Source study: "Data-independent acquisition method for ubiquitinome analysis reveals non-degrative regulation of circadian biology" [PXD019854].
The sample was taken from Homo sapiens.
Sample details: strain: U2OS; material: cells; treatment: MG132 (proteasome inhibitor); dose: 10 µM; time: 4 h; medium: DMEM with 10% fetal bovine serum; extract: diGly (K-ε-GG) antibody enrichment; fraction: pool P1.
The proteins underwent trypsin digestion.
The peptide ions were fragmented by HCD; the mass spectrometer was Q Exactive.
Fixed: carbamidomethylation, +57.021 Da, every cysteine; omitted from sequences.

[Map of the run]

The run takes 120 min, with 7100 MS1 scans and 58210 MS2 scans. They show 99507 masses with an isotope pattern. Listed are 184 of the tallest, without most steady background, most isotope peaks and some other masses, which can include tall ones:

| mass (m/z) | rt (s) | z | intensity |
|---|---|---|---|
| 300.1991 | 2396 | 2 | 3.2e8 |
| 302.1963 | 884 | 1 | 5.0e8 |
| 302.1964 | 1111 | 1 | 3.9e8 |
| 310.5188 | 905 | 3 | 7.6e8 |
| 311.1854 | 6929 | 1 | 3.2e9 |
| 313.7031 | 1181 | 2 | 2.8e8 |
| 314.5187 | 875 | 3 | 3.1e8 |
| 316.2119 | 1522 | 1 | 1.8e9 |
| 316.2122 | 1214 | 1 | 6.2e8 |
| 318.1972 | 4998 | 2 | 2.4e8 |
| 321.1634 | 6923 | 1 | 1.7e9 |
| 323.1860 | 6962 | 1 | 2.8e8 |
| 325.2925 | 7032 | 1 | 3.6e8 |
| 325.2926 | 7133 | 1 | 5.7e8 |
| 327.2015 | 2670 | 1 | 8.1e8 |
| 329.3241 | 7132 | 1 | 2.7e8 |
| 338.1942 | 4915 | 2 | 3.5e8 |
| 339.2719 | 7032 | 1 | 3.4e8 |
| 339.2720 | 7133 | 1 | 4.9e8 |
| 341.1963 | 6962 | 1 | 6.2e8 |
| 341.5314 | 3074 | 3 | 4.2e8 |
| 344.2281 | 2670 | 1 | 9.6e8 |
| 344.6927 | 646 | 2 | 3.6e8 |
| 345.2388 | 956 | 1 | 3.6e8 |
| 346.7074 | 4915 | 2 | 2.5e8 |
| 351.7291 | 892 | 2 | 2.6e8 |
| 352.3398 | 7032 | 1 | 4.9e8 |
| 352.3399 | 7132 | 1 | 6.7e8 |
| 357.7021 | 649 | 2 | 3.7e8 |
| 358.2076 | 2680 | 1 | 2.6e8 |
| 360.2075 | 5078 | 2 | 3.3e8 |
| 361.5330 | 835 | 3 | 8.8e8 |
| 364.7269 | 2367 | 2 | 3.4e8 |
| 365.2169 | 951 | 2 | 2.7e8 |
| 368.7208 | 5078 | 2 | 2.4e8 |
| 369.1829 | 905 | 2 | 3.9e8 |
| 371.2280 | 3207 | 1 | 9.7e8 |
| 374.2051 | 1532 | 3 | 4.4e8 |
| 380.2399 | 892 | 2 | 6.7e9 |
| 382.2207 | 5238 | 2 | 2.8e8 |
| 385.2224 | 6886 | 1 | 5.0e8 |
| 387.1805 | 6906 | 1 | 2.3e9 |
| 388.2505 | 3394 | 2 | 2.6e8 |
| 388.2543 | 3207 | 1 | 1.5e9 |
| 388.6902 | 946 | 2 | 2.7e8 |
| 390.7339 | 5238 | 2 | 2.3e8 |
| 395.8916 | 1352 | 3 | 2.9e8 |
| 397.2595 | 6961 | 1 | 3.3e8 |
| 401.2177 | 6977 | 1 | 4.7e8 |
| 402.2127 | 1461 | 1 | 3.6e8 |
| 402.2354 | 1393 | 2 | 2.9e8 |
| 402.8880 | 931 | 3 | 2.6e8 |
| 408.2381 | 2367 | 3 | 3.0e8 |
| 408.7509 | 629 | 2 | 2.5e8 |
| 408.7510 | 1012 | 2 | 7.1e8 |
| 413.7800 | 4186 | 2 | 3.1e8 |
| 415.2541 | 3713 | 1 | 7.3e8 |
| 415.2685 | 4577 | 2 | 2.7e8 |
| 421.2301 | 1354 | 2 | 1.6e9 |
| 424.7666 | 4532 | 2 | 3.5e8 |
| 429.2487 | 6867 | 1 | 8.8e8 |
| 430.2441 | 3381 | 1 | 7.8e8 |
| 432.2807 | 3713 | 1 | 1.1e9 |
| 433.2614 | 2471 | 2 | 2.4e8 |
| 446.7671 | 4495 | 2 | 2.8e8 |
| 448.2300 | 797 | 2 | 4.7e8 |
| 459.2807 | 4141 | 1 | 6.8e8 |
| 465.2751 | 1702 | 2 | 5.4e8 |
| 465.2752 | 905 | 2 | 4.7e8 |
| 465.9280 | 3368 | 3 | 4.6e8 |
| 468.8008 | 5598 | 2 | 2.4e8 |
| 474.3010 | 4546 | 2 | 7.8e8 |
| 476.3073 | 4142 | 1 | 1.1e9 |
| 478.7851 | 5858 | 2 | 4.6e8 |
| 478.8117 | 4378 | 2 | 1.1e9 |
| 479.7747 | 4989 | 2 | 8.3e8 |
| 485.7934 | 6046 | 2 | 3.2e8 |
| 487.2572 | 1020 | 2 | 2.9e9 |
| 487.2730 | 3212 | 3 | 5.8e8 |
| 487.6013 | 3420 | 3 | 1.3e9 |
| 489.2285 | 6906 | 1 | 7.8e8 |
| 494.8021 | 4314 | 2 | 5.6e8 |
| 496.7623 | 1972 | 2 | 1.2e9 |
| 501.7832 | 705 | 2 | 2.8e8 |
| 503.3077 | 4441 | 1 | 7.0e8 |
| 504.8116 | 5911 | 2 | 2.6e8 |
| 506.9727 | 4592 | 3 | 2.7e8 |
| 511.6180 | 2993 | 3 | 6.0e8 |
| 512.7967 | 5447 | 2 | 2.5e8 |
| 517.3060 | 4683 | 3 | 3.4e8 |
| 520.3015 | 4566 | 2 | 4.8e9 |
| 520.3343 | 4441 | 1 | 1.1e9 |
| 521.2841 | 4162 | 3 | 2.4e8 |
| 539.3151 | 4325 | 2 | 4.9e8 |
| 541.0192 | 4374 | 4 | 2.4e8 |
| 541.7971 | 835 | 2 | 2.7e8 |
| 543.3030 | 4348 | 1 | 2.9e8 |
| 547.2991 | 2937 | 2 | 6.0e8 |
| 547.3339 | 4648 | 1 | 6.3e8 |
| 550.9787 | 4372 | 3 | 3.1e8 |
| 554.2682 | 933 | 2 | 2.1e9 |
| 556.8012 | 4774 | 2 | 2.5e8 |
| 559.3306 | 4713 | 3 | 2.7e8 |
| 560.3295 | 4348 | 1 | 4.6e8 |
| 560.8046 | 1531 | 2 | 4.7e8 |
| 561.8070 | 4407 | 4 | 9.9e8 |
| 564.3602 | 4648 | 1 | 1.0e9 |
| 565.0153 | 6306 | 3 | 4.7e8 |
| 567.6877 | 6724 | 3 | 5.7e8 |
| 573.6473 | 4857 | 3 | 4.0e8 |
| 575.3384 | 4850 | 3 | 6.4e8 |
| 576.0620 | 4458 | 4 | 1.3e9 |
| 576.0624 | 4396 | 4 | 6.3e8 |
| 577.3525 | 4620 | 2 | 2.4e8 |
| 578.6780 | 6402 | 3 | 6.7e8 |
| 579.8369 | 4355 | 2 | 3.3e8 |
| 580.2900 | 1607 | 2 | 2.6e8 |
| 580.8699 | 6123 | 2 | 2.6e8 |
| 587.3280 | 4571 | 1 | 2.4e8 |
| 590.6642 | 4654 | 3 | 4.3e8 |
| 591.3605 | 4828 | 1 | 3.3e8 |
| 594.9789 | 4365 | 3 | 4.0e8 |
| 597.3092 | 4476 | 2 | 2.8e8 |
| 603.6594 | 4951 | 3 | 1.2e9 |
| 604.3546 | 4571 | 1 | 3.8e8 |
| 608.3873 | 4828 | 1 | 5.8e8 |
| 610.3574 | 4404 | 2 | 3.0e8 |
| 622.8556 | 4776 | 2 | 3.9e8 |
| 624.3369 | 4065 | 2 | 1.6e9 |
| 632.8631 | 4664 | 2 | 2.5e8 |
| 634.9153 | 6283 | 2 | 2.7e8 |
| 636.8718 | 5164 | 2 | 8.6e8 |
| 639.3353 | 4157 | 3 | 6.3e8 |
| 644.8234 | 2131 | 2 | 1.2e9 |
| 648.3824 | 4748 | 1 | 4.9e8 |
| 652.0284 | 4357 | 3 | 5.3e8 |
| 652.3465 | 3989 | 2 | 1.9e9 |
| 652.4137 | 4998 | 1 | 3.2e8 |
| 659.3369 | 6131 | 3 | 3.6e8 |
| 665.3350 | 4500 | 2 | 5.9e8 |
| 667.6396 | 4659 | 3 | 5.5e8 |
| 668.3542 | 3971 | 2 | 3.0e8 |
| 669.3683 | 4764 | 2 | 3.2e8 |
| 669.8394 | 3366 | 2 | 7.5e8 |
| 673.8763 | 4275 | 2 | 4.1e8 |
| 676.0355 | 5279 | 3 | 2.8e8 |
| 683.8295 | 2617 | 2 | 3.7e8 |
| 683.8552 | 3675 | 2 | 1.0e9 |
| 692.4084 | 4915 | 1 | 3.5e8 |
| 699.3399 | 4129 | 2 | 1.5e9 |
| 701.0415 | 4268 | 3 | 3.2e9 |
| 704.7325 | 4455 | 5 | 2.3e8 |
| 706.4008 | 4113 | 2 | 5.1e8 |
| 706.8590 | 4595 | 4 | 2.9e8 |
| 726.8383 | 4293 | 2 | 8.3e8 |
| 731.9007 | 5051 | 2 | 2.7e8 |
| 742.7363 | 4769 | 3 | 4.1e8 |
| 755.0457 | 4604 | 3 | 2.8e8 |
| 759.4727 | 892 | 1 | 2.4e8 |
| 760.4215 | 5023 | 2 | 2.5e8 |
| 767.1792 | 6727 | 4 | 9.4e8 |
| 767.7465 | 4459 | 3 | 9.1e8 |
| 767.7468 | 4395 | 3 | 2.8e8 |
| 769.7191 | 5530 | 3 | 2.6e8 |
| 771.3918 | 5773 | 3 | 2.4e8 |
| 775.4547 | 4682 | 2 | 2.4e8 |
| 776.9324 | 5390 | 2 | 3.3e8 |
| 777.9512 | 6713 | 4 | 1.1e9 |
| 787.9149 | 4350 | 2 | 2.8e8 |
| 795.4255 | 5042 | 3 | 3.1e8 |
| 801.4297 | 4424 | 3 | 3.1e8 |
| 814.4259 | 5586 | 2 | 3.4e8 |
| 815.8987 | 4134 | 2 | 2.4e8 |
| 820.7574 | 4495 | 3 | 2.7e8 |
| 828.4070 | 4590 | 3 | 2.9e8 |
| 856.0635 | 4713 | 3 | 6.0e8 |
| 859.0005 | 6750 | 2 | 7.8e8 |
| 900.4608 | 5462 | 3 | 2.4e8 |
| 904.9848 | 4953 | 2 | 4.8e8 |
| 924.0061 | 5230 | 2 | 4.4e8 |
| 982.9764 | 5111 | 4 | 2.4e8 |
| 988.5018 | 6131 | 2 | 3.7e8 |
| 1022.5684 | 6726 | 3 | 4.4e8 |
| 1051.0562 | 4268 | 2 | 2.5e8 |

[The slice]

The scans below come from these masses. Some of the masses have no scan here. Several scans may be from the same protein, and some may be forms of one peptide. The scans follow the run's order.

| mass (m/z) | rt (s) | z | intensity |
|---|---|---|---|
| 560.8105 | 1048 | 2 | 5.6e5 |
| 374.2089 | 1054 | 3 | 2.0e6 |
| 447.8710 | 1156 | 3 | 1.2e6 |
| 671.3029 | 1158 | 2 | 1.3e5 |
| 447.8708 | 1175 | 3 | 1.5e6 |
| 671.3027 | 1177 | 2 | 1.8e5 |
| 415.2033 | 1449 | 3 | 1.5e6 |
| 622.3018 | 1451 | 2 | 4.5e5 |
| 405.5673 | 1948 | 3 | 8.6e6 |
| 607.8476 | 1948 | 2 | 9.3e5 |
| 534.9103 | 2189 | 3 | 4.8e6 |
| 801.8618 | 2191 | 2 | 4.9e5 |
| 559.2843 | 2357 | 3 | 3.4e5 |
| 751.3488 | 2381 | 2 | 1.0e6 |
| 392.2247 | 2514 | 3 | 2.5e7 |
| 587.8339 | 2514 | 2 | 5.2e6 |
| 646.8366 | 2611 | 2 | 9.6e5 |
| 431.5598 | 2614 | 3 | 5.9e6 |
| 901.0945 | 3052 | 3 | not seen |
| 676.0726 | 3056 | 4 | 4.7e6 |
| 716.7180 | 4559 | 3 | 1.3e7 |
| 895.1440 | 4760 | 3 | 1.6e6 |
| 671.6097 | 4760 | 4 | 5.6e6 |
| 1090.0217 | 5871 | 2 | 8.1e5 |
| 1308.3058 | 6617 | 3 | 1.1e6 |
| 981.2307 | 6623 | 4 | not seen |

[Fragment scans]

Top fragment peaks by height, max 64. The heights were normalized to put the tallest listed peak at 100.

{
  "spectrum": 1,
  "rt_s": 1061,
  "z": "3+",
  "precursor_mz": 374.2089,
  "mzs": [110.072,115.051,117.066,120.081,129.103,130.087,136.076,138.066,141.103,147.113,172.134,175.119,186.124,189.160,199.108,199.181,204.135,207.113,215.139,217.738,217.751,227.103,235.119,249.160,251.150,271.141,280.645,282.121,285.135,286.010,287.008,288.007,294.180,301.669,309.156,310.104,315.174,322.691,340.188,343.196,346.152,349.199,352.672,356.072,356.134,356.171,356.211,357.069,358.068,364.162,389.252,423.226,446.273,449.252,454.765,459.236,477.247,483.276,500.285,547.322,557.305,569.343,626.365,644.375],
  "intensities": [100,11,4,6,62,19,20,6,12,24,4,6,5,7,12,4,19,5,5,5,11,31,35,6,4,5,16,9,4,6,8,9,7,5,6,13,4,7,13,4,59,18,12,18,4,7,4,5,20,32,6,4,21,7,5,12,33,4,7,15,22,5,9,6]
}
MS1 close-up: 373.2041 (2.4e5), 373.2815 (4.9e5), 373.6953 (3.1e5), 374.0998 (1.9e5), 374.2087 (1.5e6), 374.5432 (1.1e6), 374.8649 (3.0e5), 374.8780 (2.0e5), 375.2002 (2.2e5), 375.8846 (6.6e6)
Candidate peptides:
1. HPELPTK[GG]GK (0.99)
Protein: NEDD4-binding protein 2 (N4BP2, Q86UW6)
Fragment matches: 110.072 immonium H, 129.103 y1-H2O, 130.087 y1-NH3, 147.113 y1, 186.124 y2-H2O, 199.108 int. PT, 204.135 y2, 227.103 int. PE, 235.119 b2, 322.691 y5²⁺, 340.188 int. PEL, 346.152 b3-H2O, 364.162 b3, 446.273 y3, 449.252 a4, 459.236 b4-H2O, 477.247 b4, 483.276 y8-H2O²⁺, 547.322 y4, 626.365 y5-H2O, 644.375 y5

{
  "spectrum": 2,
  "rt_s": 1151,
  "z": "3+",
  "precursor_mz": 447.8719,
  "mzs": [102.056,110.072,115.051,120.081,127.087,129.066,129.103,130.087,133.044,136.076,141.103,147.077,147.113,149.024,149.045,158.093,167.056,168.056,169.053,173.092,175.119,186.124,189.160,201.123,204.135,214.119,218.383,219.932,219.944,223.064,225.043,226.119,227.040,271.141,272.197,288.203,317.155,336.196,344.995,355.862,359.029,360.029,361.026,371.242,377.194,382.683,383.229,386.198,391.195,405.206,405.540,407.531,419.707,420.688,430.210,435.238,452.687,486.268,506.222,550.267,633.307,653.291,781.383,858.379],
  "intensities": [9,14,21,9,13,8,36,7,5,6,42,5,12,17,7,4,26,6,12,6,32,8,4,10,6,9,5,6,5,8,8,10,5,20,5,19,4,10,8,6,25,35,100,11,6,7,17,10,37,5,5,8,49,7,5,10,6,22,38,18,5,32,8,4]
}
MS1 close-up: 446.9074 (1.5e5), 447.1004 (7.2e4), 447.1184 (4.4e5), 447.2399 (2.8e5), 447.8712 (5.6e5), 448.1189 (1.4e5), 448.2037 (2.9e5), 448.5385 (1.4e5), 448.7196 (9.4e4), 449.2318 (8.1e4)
Candidate peptides:
1. LK[GG]ECM[Oxidation]DM[Oxidation]LR (0.90)
Protein: Glutaminase kidney isoform, mitochondrial (GLS, O94925)
Fragment matches: 102.056 immonium E, 133.044 immonium C(cam), 158.093 y1-NH3, 175.119 y1, 288.203 y2, 371.242 y3-CH4SO, 435.238 y3, 486.268 y4-CH4SO, 550.267 y4, 633.307 y5-CH4SO

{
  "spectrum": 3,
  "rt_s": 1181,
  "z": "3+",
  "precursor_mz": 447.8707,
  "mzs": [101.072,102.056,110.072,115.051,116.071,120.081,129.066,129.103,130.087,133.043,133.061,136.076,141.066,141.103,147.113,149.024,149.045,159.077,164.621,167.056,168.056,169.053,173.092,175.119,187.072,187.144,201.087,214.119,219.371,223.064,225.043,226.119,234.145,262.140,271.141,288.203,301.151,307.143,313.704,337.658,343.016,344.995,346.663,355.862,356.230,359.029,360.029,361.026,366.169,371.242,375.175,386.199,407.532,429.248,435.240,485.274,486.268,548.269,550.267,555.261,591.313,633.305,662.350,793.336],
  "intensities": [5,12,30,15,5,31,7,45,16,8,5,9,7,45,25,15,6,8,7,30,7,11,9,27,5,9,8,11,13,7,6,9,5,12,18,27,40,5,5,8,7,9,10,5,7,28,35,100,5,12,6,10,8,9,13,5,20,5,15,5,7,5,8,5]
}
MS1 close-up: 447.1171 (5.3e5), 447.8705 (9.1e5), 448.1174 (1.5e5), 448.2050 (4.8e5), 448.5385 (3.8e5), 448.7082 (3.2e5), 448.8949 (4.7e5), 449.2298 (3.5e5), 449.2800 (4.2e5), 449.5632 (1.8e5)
Same precursor as scan 2. Recurring here: that scan's y1, y2, y3 and y4.
Candidate peptides:
1. LK[GG]ECM[Oxidation]DM[Oxidation]LR (0.90)
Protein: Glutaminase kidney isoform, mitochondrial (GLS, O94925)
Fragment matches: 102.056 immonium E, 133.043 immonium C(cam), 175.119 y1, 288.203 y2, 356.230 b2, 371.242 y3-CH4SO, 435.240 y3, 485.274 b3, 486.268 y4-CH4SO, 550.267 y4, 633.305 y5-CH4SO, 793.336 y6-CH4SO

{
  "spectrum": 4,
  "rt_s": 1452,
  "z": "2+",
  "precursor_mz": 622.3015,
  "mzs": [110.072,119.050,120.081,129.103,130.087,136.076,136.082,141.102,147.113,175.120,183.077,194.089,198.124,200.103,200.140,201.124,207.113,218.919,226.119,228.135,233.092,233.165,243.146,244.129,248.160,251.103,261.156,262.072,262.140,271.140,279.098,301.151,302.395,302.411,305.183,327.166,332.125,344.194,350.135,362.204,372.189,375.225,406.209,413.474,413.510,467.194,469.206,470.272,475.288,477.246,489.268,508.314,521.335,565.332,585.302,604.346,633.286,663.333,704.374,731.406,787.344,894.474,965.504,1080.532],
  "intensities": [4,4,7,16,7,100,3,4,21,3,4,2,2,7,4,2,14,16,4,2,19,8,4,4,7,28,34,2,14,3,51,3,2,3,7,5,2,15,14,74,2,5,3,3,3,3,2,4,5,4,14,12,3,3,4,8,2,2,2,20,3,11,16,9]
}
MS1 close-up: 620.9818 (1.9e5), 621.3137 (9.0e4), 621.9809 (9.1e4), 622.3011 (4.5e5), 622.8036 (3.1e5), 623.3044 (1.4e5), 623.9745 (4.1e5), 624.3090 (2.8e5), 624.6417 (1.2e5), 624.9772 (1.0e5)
Candidate peptides:
1. YDAYK[GG]NIDK (0.99)
Protein: NEDD4-binding protein 2 (N4BP2, Q86UW6)
Fragment matches: 129.103 y1-H2O, 130.087 y1-NH3, 136.076 immonium Y, 147.113 y1, 200.140 int. NI-CO, 228.135 int. NI, 244.129 y2-H2O, 251.103 a2, 262.140 y2, 279.098 b2, 332.125 b3-H2O, 350.135 b3, 375.225 y3, 406.209 int. YK[GG], 470.272 int. K[GG]NI, 477.246 int. AYK[GG], 489.268 y4, 585.302 int. K[GG]NID, 731.406 y5, 894.474 y6, 965.504 y7, 1080.532 y8

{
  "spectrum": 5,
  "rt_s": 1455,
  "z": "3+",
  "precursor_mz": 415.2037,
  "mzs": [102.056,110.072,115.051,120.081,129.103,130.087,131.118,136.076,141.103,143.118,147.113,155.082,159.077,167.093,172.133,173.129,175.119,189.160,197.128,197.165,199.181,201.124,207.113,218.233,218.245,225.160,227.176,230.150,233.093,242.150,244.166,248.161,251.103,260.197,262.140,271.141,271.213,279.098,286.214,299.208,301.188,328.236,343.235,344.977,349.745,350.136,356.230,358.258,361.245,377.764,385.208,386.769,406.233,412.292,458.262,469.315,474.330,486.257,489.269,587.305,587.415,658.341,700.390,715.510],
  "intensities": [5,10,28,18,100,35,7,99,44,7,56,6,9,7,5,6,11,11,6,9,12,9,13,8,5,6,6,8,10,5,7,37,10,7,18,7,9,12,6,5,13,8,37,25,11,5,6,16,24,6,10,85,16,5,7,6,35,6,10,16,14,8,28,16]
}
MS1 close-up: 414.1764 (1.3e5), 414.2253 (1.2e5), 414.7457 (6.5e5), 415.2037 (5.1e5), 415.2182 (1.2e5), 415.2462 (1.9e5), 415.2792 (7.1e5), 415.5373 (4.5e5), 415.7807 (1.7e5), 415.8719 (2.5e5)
Same neutral mass as scan 4, at another charge and at about the same time. Recurring here: scan 4's b2, b3, y1, y2 and y4.
Candidate peptides:
1. YDAYK[GG]NIDK (0.99)
Protein: NEDD4-binding protein 2 (N4BP2, Q86UW6)
Fragment matches: 129.103 y1-H2O, 130.087 y1-NH3, 136.076 immonium Y, 147.113 y1, 251.103 a2, 262.140 y2, 279.098 b2, 350.136 b3, 489.269 y4

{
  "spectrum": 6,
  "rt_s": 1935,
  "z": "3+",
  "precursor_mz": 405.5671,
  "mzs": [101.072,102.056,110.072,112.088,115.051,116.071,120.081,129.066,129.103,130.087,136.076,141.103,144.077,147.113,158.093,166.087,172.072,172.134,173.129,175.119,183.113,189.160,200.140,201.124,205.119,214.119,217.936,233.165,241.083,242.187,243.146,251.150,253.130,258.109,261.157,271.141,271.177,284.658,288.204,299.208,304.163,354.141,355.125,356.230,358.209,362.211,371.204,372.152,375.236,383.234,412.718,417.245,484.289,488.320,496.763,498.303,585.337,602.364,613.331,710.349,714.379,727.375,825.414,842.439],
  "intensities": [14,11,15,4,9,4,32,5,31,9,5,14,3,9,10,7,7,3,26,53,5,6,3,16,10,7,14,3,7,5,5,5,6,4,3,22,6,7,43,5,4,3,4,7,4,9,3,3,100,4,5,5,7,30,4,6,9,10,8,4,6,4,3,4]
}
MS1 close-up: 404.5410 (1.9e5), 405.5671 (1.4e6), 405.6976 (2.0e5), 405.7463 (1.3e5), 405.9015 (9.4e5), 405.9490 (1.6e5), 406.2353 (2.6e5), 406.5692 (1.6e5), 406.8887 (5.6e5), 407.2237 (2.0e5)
Candidate peptides:
1. LK[GG]QENLSLR (0.99)
Protein: Sterol regulatory element-binding protein 1 (SREBF1, P36956)
Fragment matches: 101.072 immonium Q, 102.056 immonium E, 112.088 immonium R-NH3, 158.093 y1-NH3, 173.129 int. LS-CO, 175.119 y1, 183.113 int. LS-H2O, 201.124 int. LS, 258.109 int. QE, 271.177 y2-NH3, 288.204 y2, 354.141 int. QEN-H2O, 356.230 b2, 358.209 y3-NH3, 371.204 int. K[GG]Q, 372.152 int. QEN, 375.236 y3, 484.289 b3, 488.320 y4, 585.337 y5-NH3, 602.364 y5, 613.331 b4, 710.349 b5-NH3, 714.379 y6-NH3, 727.375 b5, 842.439 y7-NH3

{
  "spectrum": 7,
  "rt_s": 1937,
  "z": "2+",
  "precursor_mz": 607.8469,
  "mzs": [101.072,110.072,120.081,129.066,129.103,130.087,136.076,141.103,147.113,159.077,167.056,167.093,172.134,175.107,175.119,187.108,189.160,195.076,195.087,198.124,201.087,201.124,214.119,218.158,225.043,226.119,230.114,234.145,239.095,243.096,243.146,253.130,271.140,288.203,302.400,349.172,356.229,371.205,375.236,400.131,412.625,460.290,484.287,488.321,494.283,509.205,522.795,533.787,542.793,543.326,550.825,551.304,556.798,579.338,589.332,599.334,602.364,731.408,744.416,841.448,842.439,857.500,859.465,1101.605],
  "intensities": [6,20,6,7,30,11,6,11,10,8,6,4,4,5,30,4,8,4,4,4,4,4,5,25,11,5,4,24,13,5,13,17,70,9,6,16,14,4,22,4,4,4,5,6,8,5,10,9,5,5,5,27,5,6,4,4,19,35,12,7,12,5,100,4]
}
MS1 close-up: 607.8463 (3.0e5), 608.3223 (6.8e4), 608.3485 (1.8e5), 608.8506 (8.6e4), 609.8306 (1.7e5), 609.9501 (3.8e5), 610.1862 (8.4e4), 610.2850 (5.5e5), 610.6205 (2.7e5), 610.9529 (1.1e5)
The same neutral mass as scan 6, in a different charge state and at about the same time. The peaks in common include scan 6's b2, b3, y1, y2, y3, y4 and y5.
Candidate peptides:
1. LK[GG]QENLSLR (0.99)
Protein: Sterol regulatory element-binding protein 1 (SREBF1, P36956)
Fragment matches: 101.072 immonium Q, 175.119 y1, 288.203 y2, 356.229 b2, 375.236 y3, 484.287 b3, 488.321 y4, 542.793 y8-NH3²⁺, 551.304 y8²⁺, 599.334 precursor-NH3²⁺, 602.364 y5, 731.408 y6, 841.448 y7-H2O, 842.439 y7-NH3, 859.465 y7, 1101.605 y8

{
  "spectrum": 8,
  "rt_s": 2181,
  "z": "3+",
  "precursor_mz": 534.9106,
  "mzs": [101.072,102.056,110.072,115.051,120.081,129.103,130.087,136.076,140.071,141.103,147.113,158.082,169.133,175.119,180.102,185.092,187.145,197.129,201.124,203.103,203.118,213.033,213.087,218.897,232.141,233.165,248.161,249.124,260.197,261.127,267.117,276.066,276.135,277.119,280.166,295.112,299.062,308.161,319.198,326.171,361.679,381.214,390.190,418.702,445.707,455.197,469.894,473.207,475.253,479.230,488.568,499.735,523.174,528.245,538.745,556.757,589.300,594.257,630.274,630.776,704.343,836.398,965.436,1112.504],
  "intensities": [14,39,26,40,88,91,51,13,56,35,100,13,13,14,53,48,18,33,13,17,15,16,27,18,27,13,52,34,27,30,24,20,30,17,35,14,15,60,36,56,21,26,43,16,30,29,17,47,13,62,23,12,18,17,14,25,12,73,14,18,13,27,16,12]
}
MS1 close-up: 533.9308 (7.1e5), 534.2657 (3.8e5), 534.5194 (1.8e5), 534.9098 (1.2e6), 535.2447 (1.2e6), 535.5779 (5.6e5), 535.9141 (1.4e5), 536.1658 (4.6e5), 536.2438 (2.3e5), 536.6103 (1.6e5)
Candidate peptides:
1. ETLM[Oxidation]FEK[GG]DCATK (0.99)
Protein: NEDD4-binding protein 2 (N4BP2, Q86UW6)
Fragment matches: 102.056 a1, 120.081 immonium F, 129.103 y1-H2O, 130.087 y1-NH3, 147.113 y1, 203.103 a2, 213.087 b2-H2O, 248.161 y2, 319.198 y3, 326.171 b3-H2O, 418.702 y6²⁺, 473.207 b4-H2O, 479.230 y4, 556.757 y8²⁺, 594.257 y5, 630.274 y9²⁺, 630.776 y9²⁺ isotope, 836.398 y6, 965.436 y7, 1112.504 y8

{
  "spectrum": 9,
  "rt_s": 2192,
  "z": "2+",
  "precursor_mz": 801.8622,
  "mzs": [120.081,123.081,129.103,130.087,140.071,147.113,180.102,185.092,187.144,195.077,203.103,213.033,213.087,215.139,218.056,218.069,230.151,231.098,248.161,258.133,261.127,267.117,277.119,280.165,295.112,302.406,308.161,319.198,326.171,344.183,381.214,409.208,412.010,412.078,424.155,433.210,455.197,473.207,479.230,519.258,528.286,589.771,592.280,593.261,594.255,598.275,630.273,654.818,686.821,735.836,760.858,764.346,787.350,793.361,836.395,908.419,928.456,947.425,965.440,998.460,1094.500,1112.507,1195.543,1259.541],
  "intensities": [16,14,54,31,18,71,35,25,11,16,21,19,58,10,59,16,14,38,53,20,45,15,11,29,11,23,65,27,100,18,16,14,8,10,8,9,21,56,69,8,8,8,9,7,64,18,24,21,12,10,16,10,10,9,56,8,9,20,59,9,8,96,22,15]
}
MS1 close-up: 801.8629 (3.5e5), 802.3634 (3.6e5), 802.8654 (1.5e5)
Same neutral mass as scan 8, in a different charge state and at about the same time. The peaks in common include that scan's y2, y3, y4, y5, y6, y7, y8 and y9²⁺.
Candidate peptides:
1. ETLM[Oxidation]FEK[GG]DCATK (0.99)
Protein: NEDD4-binding protein 2 (N4BP2, Q86UW6)
Fragment matches: 120.081 immonium F, 129.103 y1-H2O, 130.087 y1-NH3, 147.113 y1, 187.144 int. TL-CO, 203.103 a2, 213.087 b2-H2O, 215.139 int. TL, 230.151 y2-H2O, 231.098 b2, 248.161 y2, 261.127 int. LM[Oxidation], 267.117 int. M[Oxidation]F-CO, 277.119 int. FE, 295.112 int. M[Oxidation]F, 319.198 y3, 326.171 b3-H2O, 344.183 b3, 424.155 int. M[Oxidation]FE, 473.207 b4-H2O, 479.230 y4, 519.258 int. FEK[GG], 594.255 y5, 598.275 y9-CH4SO²⁺, 630.273 y9²⁺, 654.818 y10-CH4SO²⁺, 686.821 y10²⁺, 836.395 y6, 947.425 y7-H2O, 965.440 y7, 1094.500 y8-H2O, 1112.507 y8, 1195.543 y9-CH4SO, 1259.541 y9

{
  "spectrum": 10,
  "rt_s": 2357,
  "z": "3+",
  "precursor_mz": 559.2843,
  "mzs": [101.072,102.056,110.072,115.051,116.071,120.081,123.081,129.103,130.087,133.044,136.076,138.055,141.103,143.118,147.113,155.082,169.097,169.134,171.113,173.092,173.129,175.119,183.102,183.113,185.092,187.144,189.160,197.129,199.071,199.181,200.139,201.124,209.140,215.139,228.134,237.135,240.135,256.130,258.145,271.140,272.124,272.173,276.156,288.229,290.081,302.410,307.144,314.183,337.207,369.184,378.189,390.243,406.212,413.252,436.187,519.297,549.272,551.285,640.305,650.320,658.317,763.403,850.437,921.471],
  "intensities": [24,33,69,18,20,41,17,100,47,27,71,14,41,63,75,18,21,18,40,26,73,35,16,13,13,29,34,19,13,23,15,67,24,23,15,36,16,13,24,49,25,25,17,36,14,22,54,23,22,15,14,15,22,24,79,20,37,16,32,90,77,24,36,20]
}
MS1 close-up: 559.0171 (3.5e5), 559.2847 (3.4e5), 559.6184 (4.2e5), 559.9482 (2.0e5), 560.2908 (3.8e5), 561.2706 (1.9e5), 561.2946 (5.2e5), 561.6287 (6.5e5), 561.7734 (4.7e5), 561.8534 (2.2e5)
Candidate peptides:
1. AK[GG]AESGPASLTICEK (0.99)
Protein: Sterol regulatory element-binding protein 1 (SREBF1, P36956)
Fragment matches: 102.056 immonium E, 129.103 y1-H2O, 130.087 y1-NH3, 133.044 immonium C(cam), 147.113 y1, 256.130 int. PAS, 258.145 y2-H2O, 276.156 y2, 314.183 b2, 369.184 b7-H2O²⁺, 378.189 b7²⁺, 436.187 y3, 549.272 y4, 640.305 b6-H2O, 650.320 y5, 658.317 b6, 763.403 y6, 850.437 y7, 921.471 y8

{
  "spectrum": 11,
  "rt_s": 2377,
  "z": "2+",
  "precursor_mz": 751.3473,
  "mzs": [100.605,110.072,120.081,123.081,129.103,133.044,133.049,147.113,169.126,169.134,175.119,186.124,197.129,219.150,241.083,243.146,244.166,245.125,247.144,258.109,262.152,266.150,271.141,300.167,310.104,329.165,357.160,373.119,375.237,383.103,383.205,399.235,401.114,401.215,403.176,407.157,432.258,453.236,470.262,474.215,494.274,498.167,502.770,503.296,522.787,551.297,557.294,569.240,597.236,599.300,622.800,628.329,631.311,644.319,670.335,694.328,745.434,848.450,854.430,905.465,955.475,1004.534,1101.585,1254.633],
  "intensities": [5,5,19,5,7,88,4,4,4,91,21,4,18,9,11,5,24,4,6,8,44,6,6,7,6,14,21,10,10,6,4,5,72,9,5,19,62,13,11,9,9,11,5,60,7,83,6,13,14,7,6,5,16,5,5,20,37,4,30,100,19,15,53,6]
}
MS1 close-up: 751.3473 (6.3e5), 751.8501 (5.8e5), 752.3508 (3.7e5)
Candidate peptides:
1. [Gln->pyro-Glu]-QECPVCK[GG]AGISR (0.99)
Protein: E3 ubiquitin-protein ligase RNF5 (RNF5, Q99942)
Fragment matches: 133.044 immonium C(cam), 169.134 int. PV-CO, 175.119 y1, 197.129 int. PV, 241.083 b2, 245.125 y2-NH3, 262.152 y2, 357.160 int. CPV, 373.119 a3, 375.237 y3, 383.103 b3-H2O, 401.114 b3, 403.176 int. CK[GG], 432.258 y4, 453.236 y7²⁺, 474.215 int. CK[GG]A, 498.167 b4, 502.770 y8²⁺, 503.296 y5, 551.297 y9²⁺, 569.240 a5, 597.236 b5, 599.300 int. PVCK[GG], 622.800 y10-NH3²⁺, 631.311 y10²⁺, 670.335 int. PVCK[GG]A, 745.434 y6, 905.465 y7, 1004.534 y8, 1101.585 y9

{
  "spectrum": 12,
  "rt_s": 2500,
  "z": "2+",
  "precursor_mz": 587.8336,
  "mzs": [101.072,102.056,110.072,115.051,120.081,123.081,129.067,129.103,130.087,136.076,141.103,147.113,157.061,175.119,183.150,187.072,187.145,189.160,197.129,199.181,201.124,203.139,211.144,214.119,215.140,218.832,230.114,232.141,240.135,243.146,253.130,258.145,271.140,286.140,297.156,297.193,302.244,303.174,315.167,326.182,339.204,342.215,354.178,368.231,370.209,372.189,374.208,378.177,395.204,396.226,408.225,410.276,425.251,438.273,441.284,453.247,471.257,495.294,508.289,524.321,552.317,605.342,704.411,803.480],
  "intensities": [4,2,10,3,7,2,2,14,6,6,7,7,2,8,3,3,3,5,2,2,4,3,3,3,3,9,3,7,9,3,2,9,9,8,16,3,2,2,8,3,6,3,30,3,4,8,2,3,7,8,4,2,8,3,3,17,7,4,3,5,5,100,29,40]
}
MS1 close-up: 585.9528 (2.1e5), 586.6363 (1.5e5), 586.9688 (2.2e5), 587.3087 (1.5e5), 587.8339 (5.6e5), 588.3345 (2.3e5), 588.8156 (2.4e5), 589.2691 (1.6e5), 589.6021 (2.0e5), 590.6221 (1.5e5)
Candidate peptides:
1. EK[GG]VVPLYGR (0.99)
Protein: E3 ubiquitin-protein ligase RNF5 (RNF5, Q99942)
Fragment matches: 102.056 a1, 136.076 immonium Y, 175.119 y1, 183.150 int. PL-CO, 197.129 int. VP, 211.144 int. PL, 232.141 y2, 303.174 y5²⁺, 342.215 int. K[GG]V, 354.178 b2-H2O, 372.189 b2, 374.208 int. PLY, 378.177 y3-NH3, 395.204 y3, 441.284 int. K[GG]VV, 453.247 b3-H2O, 471.257 b3, 508.289 y4, 552.317 b4-H2O, 605.342 y5, 704.411 y6, 803.480 y7

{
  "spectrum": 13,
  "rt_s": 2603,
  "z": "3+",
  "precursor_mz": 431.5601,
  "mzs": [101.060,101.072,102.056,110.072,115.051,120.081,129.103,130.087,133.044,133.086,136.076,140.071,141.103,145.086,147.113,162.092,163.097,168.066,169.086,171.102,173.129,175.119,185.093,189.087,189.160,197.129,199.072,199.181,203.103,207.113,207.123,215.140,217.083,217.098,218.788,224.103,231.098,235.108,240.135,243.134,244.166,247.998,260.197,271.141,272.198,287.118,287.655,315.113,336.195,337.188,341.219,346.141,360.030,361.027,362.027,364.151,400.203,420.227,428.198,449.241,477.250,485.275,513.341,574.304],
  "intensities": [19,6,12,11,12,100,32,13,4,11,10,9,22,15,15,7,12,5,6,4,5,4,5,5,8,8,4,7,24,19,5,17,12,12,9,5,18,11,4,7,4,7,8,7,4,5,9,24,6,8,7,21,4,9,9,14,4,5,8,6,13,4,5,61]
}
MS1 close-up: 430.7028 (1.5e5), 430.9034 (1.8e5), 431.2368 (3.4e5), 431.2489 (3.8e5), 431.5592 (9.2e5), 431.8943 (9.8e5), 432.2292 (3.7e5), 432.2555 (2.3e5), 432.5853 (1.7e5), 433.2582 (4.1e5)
Candidate peptides:
1. FSEIK[GG]PGCLK (0.99)
Protein: NEDD4-binding protein 2 (N4BP2, Q86UW6)
Fragment matches: 102.056 immonium E, 120.081 immonium F, 129.103 y1-H2O, 130.087 y1-NH3, 133.044 immonium C(cam), 147.113 y1, 207.113 a2, 217.098 b2-H2O, 235.108 b2, 260.197 y2, 287.655 y5²⁺, 315.113 int. PGC, 346.141 b3-H2O, 364.151 b3, 400.203 b6-NH3²⁺, 420.227 y3, 428.198 int. PGCL, 477.250 y4, 485.275 int. EIK[GG], 574.304 y5

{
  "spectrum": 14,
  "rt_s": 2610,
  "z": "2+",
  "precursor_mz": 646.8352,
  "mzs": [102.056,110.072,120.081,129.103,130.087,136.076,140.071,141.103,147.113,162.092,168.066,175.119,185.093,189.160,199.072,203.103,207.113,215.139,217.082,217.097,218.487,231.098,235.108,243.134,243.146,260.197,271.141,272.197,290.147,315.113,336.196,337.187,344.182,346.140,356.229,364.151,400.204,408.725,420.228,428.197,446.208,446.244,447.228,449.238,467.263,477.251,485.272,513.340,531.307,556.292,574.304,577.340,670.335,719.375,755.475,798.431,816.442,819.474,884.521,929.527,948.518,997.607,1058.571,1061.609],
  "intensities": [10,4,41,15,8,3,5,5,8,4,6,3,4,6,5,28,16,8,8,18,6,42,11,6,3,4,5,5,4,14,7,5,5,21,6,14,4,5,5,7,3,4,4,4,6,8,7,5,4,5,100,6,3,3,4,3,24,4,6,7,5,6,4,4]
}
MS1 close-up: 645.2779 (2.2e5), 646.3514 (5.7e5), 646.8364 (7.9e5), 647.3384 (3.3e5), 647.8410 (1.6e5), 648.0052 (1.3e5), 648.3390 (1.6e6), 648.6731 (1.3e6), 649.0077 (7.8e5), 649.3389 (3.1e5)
The same neutral mass as scan 13, at another charge and at about the same time. Recurring here: scan 13's b2, b3, y1, y2, y3, y4 and y5.
Candidate peptides:
1. FSEIK[GG]PGCLK (0.99)
Protein: NEDD4-binding protein 2 (N4BP2, Q86UW6)
Fragment matches: 102.056 immonium E, 120.081 immonium F, 129.103 y1-H2O, 130.087 y1-NH3, 147.113 y1, 199.072 int. SE-H2O, 207.113 a2, 215.139 int. EI-CO, 217.082 int. SE, 217.097 b2-H2O, 235.108 b2, 243.134 int. EI, 260.197 y2, 315.113 int. PGC, 346.140 b3-H2O, 356.229 int. IK[GG], 364.151 b3, 400.204 b6-NH3²⁺, 408.725 y6²⁺, 420.228 y3, 428.197 int. PGCL, 467.263 int. EIK[GG]-H2O, 477.251 y4, 485.272 int. EIK[GG], 574.304 y5, 719.375 b5, 816.442 y6, 929.527 y7, 1058.571 y8

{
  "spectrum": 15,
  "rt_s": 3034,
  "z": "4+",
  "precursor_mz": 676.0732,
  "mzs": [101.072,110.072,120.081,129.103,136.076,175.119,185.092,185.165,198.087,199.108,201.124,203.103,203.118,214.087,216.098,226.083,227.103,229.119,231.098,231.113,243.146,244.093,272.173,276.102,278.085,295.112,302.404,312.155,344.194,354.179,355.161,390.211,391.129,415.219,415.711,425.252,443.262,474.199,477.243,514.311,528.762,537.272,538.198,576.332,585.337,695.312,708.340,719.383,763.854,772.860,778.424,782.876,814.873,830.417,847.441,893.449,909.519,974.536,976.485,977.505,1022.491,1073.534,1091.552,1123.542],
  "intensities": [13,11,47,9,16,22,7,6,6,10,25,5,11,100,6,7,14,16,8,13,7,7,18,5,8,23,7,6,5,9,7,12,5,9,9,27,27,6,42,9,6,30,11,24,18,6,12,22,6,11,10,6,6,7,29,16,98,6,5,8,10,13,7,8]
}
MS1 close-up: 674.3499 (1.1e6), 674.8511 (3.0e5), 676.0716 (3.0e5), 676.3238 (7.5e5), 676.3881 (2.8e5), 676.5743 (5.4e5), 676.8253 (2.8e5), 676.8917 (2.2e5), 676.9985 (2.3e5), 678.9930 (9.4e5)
Candidate peptides:
1. FM[Oxidation]QDPSLVGHTGLDNPEQK[GG]SSQR (0.90)
Protein: NEDD4-binding protein 2 (N4BP2, Q86UW6)
Fragment matches: 101.072 immonium Q, 110.072 immonium H, 120.081 immonium F, 175.119 y1, 231.113 b2-CH4SO, 295.112 b2, 355.161 int. PEQ, 390.211 y3, 391.129 int. M[Oxidation]QD, 415.219 y6-H2O²⁺, 415.711 y6-NH3²⁺, 474.199 b4-CH4SO, 477.243 y4, 528.762 y8-NH3²⁺, 537.272 y8²⁺, 538.198 b4, 719.383 y5, 814.873 b15²⁺, 830.417 y6-NH3, 847.441 y6, 976.485 y7, 1073.534 y8

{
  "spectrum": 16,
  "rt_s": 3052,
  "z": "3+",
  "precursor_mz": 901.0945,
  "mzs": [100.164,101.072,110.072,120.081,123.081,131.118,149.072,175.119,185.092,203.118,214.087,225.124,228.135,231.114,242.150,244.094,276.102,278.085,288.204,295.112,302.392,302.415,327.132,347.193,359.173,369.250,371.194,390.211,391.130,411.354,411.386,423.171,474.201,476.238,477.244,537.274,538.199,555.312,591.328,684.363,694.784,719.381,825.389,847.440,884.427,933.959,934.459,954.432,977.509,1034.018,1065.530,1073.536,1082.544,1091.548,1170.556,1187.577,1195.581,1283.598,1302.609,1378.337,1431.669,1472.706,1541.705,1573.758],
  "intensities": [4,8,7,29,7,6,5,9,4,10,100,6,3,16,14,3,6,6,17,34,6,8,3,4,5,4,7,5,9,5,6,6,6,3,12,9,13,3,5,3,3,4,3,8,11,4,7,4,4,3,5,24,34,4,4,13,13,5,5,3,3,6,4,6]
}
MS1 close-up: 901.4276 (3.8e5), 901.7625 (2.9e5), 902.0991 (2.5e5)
Same neutral mass as scan 15, in a different charge state and at about the same time. Shared peaks include scan 15's b4, y1, y3, y4, y5, y6, y8 and y8²⁺.
Candidate peptides:
1. FM[Oxidation]QDPSLVGHTGLDNPEQK[GG]SSQR (0.99)
Protein: NEDD4-binding protein 2 (N4BP2, Q86UW6)
Fragment matches: 101.072 immonium Q, 110.072 immonium H, 120.081 immonium F, 175.119 y1, 185.092 int. PS, 231.114 b2-CH4SO, 244.094 int. QD, 276.102 int. M[Oxidation]Q, 295.112 b2, 327.132 int. DNP, 359.173 b3-CH4SO, 390.211 y3, 391.130 int. M[Oxidation]QD, 423.171 b3, 474.201 b4-CH4SO, 477.244 y4, 537.274 y8²⁺, 538.199 b4, 591.328 int. PSLVGH, 719.381 y5, 847.440 y6, 884.427 y15²⁺, 933.959 y16²⁺, 934.459 y16²⁺ isotope, 1034.018 y18²⁺, 1073.536 y8, 1082.544 y19²⁺, 1170.556 y9-NH3, 1187.577 y9, 1195.581 y21-NH3²⁺, 1302.609 y10, 1472.706 y12, 1573.758 y13

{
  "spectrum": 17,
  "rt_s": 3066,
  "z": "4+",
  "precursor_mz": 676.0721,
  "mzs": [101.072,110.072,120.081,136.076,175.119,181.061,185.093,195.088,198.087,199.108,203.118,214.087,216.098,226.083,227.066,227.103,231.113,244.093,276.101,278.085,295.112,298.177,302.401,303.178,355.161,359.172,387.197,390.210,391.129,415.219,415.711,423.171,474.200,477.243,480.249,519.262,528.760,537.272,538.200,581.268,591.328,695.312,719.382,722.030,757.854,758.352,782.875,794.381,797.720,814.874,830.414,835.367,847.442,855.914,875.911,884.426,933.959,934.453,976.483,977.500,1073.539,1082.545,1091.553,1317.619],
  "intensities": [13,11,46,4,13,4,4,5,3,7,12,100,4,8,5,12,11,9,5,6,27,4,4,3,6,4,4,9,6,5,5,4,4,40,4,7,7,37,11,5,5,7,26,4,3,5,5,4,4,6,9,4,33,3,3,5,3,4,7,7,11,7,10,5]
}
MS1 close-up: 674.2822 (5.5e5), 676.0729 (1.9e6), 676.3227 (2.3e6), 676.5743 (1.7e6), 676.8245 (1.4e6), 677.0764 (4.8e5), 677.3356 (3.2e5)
The same neutral mass as scan 16, at another charge and at about the same time. Shared peaks include scan 16's y4, y5, y6, y8, y8²⁺, y15²⁺, y16²⁺ and y19²⁺.
Candidate peptides:
1. FM[Oxidation]QDPSLVGHTGLDNPEQK[GG]SSQR (0.99)
Protein: NEDD4-binding protein 2 (N4BP2, Q86UW6)
Fragment matches: 101.072 immonium Q, 110.072 immonium H, 120.081 immonium F, 175.119 y1, 185.093 int. PS, 195.088 int. GH, 198.087 int. SQ-H2O, 199.108 int. PE-CO, 216.098 int. SQ, 227.103 int. PE, 231.113 b2-CH4SO, 244.093 int. QD, 276.101 int. M[Oxidation]Q, 295.112 b2, 298.177 int. PSL, 303.178 y2, 355.161 int. PEQ, 359.172 b3-CH4SO, 390.210 y3, 391.129 int. M[Oxidation]QD, 415.219 y6-H2O²⁺, 415.711 y6-NH3²⁺, 423.171 b3, 474.200 b4-CH4SO, 477.243 y4, 528.760 y8-NH3²⁺, 537.272 y8²⁺, 538.200 b4, 591.328 int. PSLVGH, 719.382 y5, 722.030 y19³⁺, 757.854 b14²⁺, 758.352 b14²⁺ isotope, 814.874 b15²⁺, 830.414 y6-NH3, 835.367 b7, 847.442 y6, 855.914 y14²⁺, 875.911 y15-NH3²⁺, 884.426 y15²⁺, 933.959 y16²⁺, 934.453 y16²⁺ isotope, 976.483 y7, 1073.539 y8, 1082.545 y19²⁺

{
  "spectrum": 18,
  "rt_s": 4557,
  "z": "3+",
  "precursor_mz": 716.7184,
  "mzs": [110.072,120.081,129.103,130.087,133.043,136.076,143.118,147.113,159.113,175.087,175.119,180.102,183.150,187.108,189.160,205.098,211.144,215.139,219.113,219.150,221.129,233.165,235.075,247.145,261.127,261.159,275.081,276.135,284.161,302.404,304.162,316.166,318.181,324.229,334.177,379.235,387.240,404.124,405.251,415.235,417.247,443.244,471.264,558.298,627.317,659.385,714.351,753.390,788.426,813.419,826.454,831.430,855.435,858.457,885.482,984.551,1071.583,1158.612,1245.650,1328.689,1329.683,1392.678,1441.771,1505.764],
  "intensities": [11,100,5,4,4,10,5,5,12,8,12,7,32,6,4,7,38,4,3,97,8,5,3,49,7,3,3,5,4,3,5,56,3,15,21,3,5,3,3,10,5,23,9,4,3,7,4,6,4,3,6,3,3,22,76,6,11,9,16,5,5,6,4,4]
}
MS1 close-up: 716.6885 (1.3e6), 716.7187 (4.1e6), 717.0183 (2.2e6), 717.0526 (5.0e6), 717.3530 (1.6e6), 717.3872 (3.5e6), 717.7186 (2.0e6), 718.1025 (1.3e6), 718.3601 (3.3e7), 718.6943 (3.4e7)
Candidate peptides:
1. FVSVPIIM[Oxidation]SSSVPEK[GG]IER (0.99)
Protein: NEDD4-binding protein 2 (N4BP2, Q86UW6)
Fragment matches: 120.081 immonium F, 159.113 int. VS-CO, 175.119 y1, 183.150 int. PI-CO, 187.108 int. VS, 211.144 int. PI, 219.150 a2, 235.075 int. M[Oxidation]S, 247.145 b2, 261.127 int. IM[Oxidation], 284.161 int. SVP, 304.162 y2, 316.166 b3-H2O, 324.229 int. PII, 334.177 b3, 415.235 b4-H2O, 417.247 y3, 443.244 y6²⁺, 471.264 int. PIIM[Oxidation], 558.298 int. PIIM[Oxidation]S, 659.385 y4, 753.390 y12²⁺, 788.426 y5, 826.454 y14-CH4SO²⁺, 858.457 y14²⁺, 885.482 y6, 984.551 y7, 1071.583 y8, 1158.612 y9, 1245.650 y10, 1328.689 y11-CH4SO, 1329.683 y11-CH4SO isotope, 1392.678 y11, 1441.771 y12-CH4SO, 1505.764 y12

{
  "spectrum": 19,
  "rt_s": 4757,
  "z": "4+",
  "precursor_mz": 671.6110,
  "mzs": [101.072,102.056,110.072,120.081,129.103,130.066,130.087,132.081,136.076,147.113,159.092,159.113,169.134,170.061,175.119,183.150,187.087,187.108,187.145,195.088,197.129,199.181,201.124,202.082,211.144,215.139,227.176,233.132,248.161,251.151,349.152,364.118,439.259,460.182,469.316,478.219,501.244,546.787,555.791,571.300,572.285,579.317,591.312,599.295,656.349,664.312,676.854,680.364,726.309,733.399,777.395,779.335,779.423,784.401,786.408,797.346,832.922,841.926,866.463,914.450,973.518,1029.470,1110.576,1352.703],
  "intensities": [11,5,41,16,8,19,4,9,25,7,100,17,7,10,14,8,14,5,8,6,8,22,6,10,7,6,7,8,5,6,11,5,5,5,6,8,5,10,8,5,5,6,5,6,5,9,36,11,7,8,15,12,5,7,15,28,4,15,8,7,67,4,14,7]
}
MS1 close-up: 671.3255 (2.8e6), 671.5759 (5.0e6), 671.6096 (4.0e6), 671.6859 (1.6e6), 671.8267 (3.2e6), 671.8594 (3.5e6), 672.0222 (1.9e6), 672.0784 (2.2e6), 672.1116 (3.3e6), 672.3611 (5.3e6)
Candidate peptides:
1. LLK[GG]TLTASEM[Oxidation]LPLLDHWNTQTK (0.90)
Protein: NEDD4-binding protein 2 (N4BP2, Q86UW6)
Fragment matches: 101.072 immonium Q, 102.056 immonium E, 110.072 immonium H, 129.103 y1-H2O, 130.087 y1-NH3, 147.113 y1, 159.092 immonium W, 199.181 a2, 227.176 b2, 248.161 y2, 364.118 int. SEM[Oxidation], 439.259 int. PLLD, 469.316 b3, 591.312 y5, 676.854 y11²⁺, 733.399 y12²⁺, 777.395 y6, 914.450 y7, 1029.470 y8, 1352.703 y11

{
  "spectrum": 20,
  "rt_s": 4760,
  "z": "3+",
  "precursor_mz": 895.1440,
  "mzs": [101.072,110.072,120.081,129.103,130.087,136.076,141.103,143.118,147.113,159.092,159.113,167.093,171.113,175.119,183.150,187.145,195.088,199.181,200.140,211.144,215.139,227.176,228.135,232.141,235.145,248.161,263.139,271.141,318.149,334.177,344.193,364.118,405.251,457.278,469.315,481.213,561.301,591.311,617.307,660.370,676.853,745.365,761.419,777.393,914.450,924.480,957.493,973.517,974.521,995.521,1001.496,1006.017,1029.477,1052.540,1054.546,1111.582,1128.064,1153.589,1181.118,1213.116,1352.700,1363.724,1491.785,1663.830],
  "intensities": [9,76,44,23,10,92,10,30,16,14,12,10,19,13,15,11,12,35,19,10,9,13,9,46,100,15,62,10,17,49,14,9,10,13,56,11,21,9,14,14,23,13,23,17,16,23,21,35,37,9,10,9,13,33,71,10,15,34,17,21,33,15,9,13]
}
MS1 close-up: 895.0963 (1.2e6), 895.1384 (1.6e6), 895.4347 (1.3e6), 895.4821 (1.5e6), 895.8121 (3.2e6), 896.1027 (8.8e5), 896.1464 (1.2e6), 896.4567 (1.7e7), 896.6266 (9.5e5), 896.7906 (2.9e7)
Same neutral mass as scan 19, at another charge and at about the same time. Shared peaks include scan 19's y1, y2, y5, y6, y7, y8, y11 and y11²⁺.
Candidate peptides:
1. LLK[GG]TLTASEM[Oxidation]LPLLDHWNTQTK (0.90)
Protein: NEDD4-binding protein 2 (N4BP2, Q86UW6)
Fragment matches: 101.072 immonium Q, 110.072 immonium H, 129.103 y1-H2O, 130.087 y1-NH3, 147.113 y1, 159.092 immonium W, 199.181 a2, 227.176 b2, 248.161 y2, 364.118 int. SEM[Oxidation], 457.278 int. LK[GG]T, 469.315 b3, 591.311 y5, 676.853 y11²⁺, 777.393 y6, 914.450 y7, 1029.477 y8, 1352.700 y11

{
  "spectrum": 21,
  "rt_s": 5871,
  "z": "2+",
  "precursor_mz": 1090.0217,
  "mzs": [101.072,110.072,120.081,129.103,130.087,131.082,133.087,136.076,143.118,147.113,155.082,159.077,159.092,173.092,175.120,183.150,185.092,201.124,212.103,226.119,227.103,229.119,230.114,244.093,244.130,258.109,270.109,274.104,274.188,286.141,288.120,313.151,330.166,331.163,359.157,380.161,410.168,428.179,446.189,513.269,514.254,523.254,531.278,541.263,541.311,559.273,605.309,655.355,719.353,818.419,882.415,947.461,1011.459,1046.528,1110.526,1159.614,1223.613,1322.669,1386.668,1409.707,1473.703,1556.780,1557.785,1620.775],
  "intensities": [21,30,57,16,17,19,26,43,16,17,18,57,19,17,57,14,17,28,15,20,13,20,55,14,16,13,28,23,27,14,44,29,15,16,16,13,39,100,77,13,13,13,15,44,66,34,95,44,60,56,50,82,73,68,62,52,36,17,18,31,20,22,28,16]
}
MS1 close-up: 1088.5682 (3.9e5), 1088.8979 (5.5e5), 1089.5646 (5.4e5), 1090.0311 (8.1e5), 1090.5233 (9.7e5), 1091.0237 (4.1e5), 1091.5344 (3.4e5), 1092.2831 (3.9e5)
Candidate peptides:
1. SAATDIFSYLVEYNPSM[Oxidation]VR (0.99)
Protein: Serine/threonine-protein phosphatase 4 regulatory subunit 3A (PPP4R3A, Q6IN85)
Fragment matches: 120.081 immonium F, 131.082 a2, 136.076 immonium Y, 155.082 int. AT-H2O, 159.077 b2, 173.092 int. AT, 175.120 y1, 185.092 int. PS, 201.124 int. DI-CO, 212.103 b3-H2O, 226.119 int. AAT-H2O, 229.119 int. DI, 230.114 b3, 244.130 int. AAT, 270.109 int. ATD-H2O, 274.188 y2, 288.120 int. ATD, 313.151 b4-H2O, 330.166 int. TDI, 331.163 b4, 359.157 int. AATD, 428.179 b5-H2O, 446.189 b5, 531.278 a6, 541.263 b6-H2O, 541.311 y5-CH4SO, 559.273 b6, 605.309 y5, 655.355 y6-CH4SO, 719.353 y6, 818.419 y7-CH4SO, 882.415 y7, 947.461 y8-CH4SO, 1011.459 y8, 1046.528 y9-CH4SO, 1110.526 y9, 1159.614 y10-CH4SO, 1223.613 y10, 1322.669 y11-CH4SO, 1386.668 y11, 1409.707 y12-CH4SO, 1473.703 y12, 1556.780 y13-CH4SO, 1557.785 y13-CH4SO isotope, 1620.775 y13

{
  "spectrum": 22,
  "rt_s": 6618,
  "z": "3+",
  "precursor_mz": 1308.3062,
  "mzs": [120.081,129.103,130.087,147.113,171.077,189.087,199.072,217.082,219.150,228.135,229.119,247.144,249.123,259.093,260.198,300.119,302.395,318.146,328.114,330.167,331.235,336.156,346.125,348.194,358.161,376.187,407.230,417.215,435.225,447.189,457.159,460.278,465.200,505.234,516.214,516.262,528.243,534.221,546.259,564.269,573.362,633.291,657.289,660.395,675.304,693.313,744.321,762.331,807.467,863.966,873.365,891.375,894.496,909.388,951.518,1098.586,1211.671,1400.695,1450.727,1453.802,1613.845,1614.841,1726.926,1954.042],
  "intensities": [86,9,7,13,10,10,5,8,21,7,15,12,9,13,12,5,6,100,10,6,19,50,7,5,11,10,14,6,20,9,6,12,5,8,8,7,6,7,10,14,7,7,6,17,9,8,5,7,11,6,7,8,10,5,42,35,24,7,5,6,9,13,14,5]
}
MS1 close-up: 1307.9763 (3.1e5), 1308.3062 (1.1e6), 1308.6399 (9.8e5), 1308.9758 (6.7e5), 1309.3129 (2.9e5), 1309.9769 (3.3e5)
Candidate peptides:
1. STFVEESELTSADESENLNILCK[GG]LFGSFSLEALK as its M+1 isotope (0.95)
Protein: NEDD4-binding protein 2 (N4BP2, Q86UW6)
Fragment matches: 120.081 immonium F, 129.103 y1-H2O, 130.087 y1-NH3, 147.113 y1, 171.077 b2-H2O, 189.087 b2, 199.072 int. ES-H2O, 217.082 int. ES, 219.150 int. FV-CO, 228.135 int. NL, 229.119 int. VE, 247.144 int. FV, 249.123 int. TF, 259.093 int. EE, 260.198 y2, 318.146 b3-H2O, 328.114 int. EES-H2O, 330.167 int. SEL, 331.235 y3, 336.156 b3, 346.125 int. EES, 348.194 int. TFV, 358.161 int. VEE, 376.187 int. FVE, 407.230 a4, 417.215 b4-H2O, 435.225 b4, 460.278 y4, 505.234 int. FVEE, 516.262 int. LCK[GG], 546.259 b5-H2O, 564.269 b5, 573.362 y5, 660.395 y6, 675.304 b6-H2O, 693.313 b6, 762.331 b7-H2O, 807.467 y7, 863.966 y14²⁺, 891.375 b8-H2O, 894.496 y8, 909.388 b8, 951.518 y9, 1098.586 y10, 1211.671 y11, 1450.727 y25²⁺, 1453.802 y12, 1613.845 y13, 1614.841 y13 isotope, 1726.926 y14, 1954.042 y16

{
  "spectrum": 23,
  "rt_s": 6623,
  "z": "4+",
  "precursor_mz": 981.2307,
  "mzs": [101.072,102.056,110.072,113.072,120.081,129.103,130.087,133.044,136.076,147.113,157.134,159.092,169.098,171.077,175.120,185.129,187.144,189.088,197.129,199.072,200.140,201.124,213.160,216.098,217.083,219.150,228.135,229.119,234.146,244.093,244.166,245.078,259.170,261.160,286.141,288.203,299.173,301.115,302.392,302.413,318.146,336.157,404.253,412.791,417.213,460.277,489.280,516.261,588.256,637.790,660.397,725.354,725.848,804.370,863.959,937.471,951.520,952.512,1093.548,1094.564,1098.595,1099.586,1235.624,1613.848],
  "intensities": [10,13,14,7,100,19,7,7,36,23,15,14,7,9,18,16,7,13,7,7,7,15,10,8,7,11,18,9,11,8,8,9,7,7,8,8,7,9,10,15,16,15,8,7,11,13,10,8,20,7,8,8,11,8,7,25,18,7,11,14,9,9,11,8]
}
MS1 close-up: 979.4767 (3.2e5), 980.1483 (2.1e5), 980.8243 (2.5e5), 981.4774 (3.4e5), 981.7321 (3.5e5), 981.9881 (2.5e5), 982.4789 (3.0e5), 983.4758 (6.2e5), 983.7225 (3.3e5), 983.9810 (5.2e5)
Candidate peptides:
1. STFVEESELTSADESENLNILCK[GG]LFGSFSLEALK (0.90)
Protein: NEDD4-binding protein 2 (N4BP2, Q86UW6)
Fragment matches: 102.056 immonium E, 120.081 immonium F, 129.103 y1-H2O, 130.087 y1-NH3, 133.044 immonium C(cam), 147.113 y1, 171.077 b2-H2O, 189.088 b2, 318.146 b3-H2O, 336.157 b3, 417.213 b4-H2O, 460.277 y4, 516.261 int. LCK[GG], 660.397 y6, 863.959 y14²⁺, 951.520 y9, 1098.595 y10, 1613.848 y13

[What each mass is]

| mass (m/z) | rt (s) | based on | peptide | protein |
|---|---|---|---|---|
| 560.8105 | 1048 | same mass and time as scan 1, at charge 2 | HPELPTK[GG]GK | N4BP2 |
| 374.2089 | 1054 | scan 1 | HPELPTK[GG]GK | N4BP2 |
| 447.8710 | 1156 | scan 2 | LK[GG]ECM[Oxidation]DM[Oxidation]LR | GLS |
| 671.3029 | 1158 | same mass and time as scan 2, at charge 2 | LK[GG]ECM[Oxidation]DM[Oxidation]LR | GLS |
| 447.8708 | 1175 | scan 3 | LK[GG]ECM[Oxidation]DM[Oxidation]LR | GLS |
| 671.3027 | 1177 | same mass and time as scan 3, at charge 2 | LK[GG]ECM[Oxidation]DM[Oxidation]LR | GLS |
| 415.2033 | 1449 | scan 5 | YDAYK[GG]NIDK | N4BP2 |
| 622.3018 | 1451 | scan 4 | YDAYK[GG]NIDK | N4BP2 |
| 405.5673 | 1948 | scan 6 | LK[GG]QENLSLR | SREBF1 |
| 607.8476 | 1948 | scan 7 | LK[GG]QENLSLR | SREBF1 |
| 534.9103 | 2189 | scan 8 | ETLM[Oxidation]FEK[GG]DCATK | N4BP2 |
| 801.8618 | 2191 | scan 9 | ETLM[Oxidation]FEK[GG]DCATK | N4BP2 |
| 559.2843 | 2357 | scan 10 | AK[GG]AESGPASLTICEK | SREBF1 |
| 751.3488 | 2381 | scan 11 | [Gln->pyro-Glu]-QECPVCK[GG]AGISR | RNF5 |
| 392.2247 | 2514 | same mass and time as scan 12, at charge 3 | EK[GG]VVPLYGR | RNF5 |
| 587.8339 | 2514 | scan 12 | EK[GG]VVPLYGR | RNF5 |
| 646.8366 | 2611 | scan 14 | FSEIK[GG]PGCLK | N4BP2 |
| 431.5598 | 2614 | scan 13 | FSEIK[GG]PGCLK | N4BP2 |
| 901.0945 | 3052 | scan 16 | FM[Oxidation]QDPSLVGHTGLDNPEQK[GG]SSQR | N4BP2 |
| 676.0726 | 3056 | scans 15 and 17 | FM[Oxidation]QDPSLVGHTGLDNPEQK[GG]SSQR | N4BP2 |
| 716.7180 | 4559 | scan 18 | FVSVPIIM[Oxidation]SSSVPEK[GG]IER | N4BP2 |
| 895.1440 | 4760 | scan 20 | LLK[GG]TLTASEM[Oxidation]LPLLDHWNTQTK | N4BP2 |
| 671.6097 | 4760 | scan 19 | LLK[GG]TLTASEM[Oxidation]LPLLDHWNTQTK | N4BP2 |
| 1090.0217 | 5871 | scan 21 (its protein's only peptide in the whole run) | SAATDIFSYLVEYNPSM[Oxidation]VR | PPP4R3A (rests on one peptide) |
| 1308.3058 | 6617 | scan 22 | STFVEESELTSADESENLNILCK[GG]LFGSFSLEALK as its M+1 isotope | N4BP2 |
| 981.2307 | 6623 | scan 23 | STFVEESELTSADESENLNILCK[GG]LFGSFSLEALK | N4BP2 |

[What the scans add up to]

- Scans 1, 4, 5, 8, 9, 13, 14, 15, 16, 17, 18, 19, 20, 22 and 23: 8 peptides of NEDD4-binding protein 2 (N4BP2, Q86UW6). These scans cover residues 331-339, 576-593, 868-876, 1075-1108, 1441-1463, 1468-1489, 1512-1523 and 1757-1766 of its 1770 residues.
- Scans 6, 7 and 10: 2 peptides of Sterol regulatory element-binding protein 1 (SREBF1, P36956). These scans cover residues 380-388 and 933-947 of its 1147 residues.
- Scans 11 and 12: 2 peptides of E3 ubiquitin-protein ligase RNF5 (RNF5, Q99942). These scans cover residues 62-82 of its 180 residues.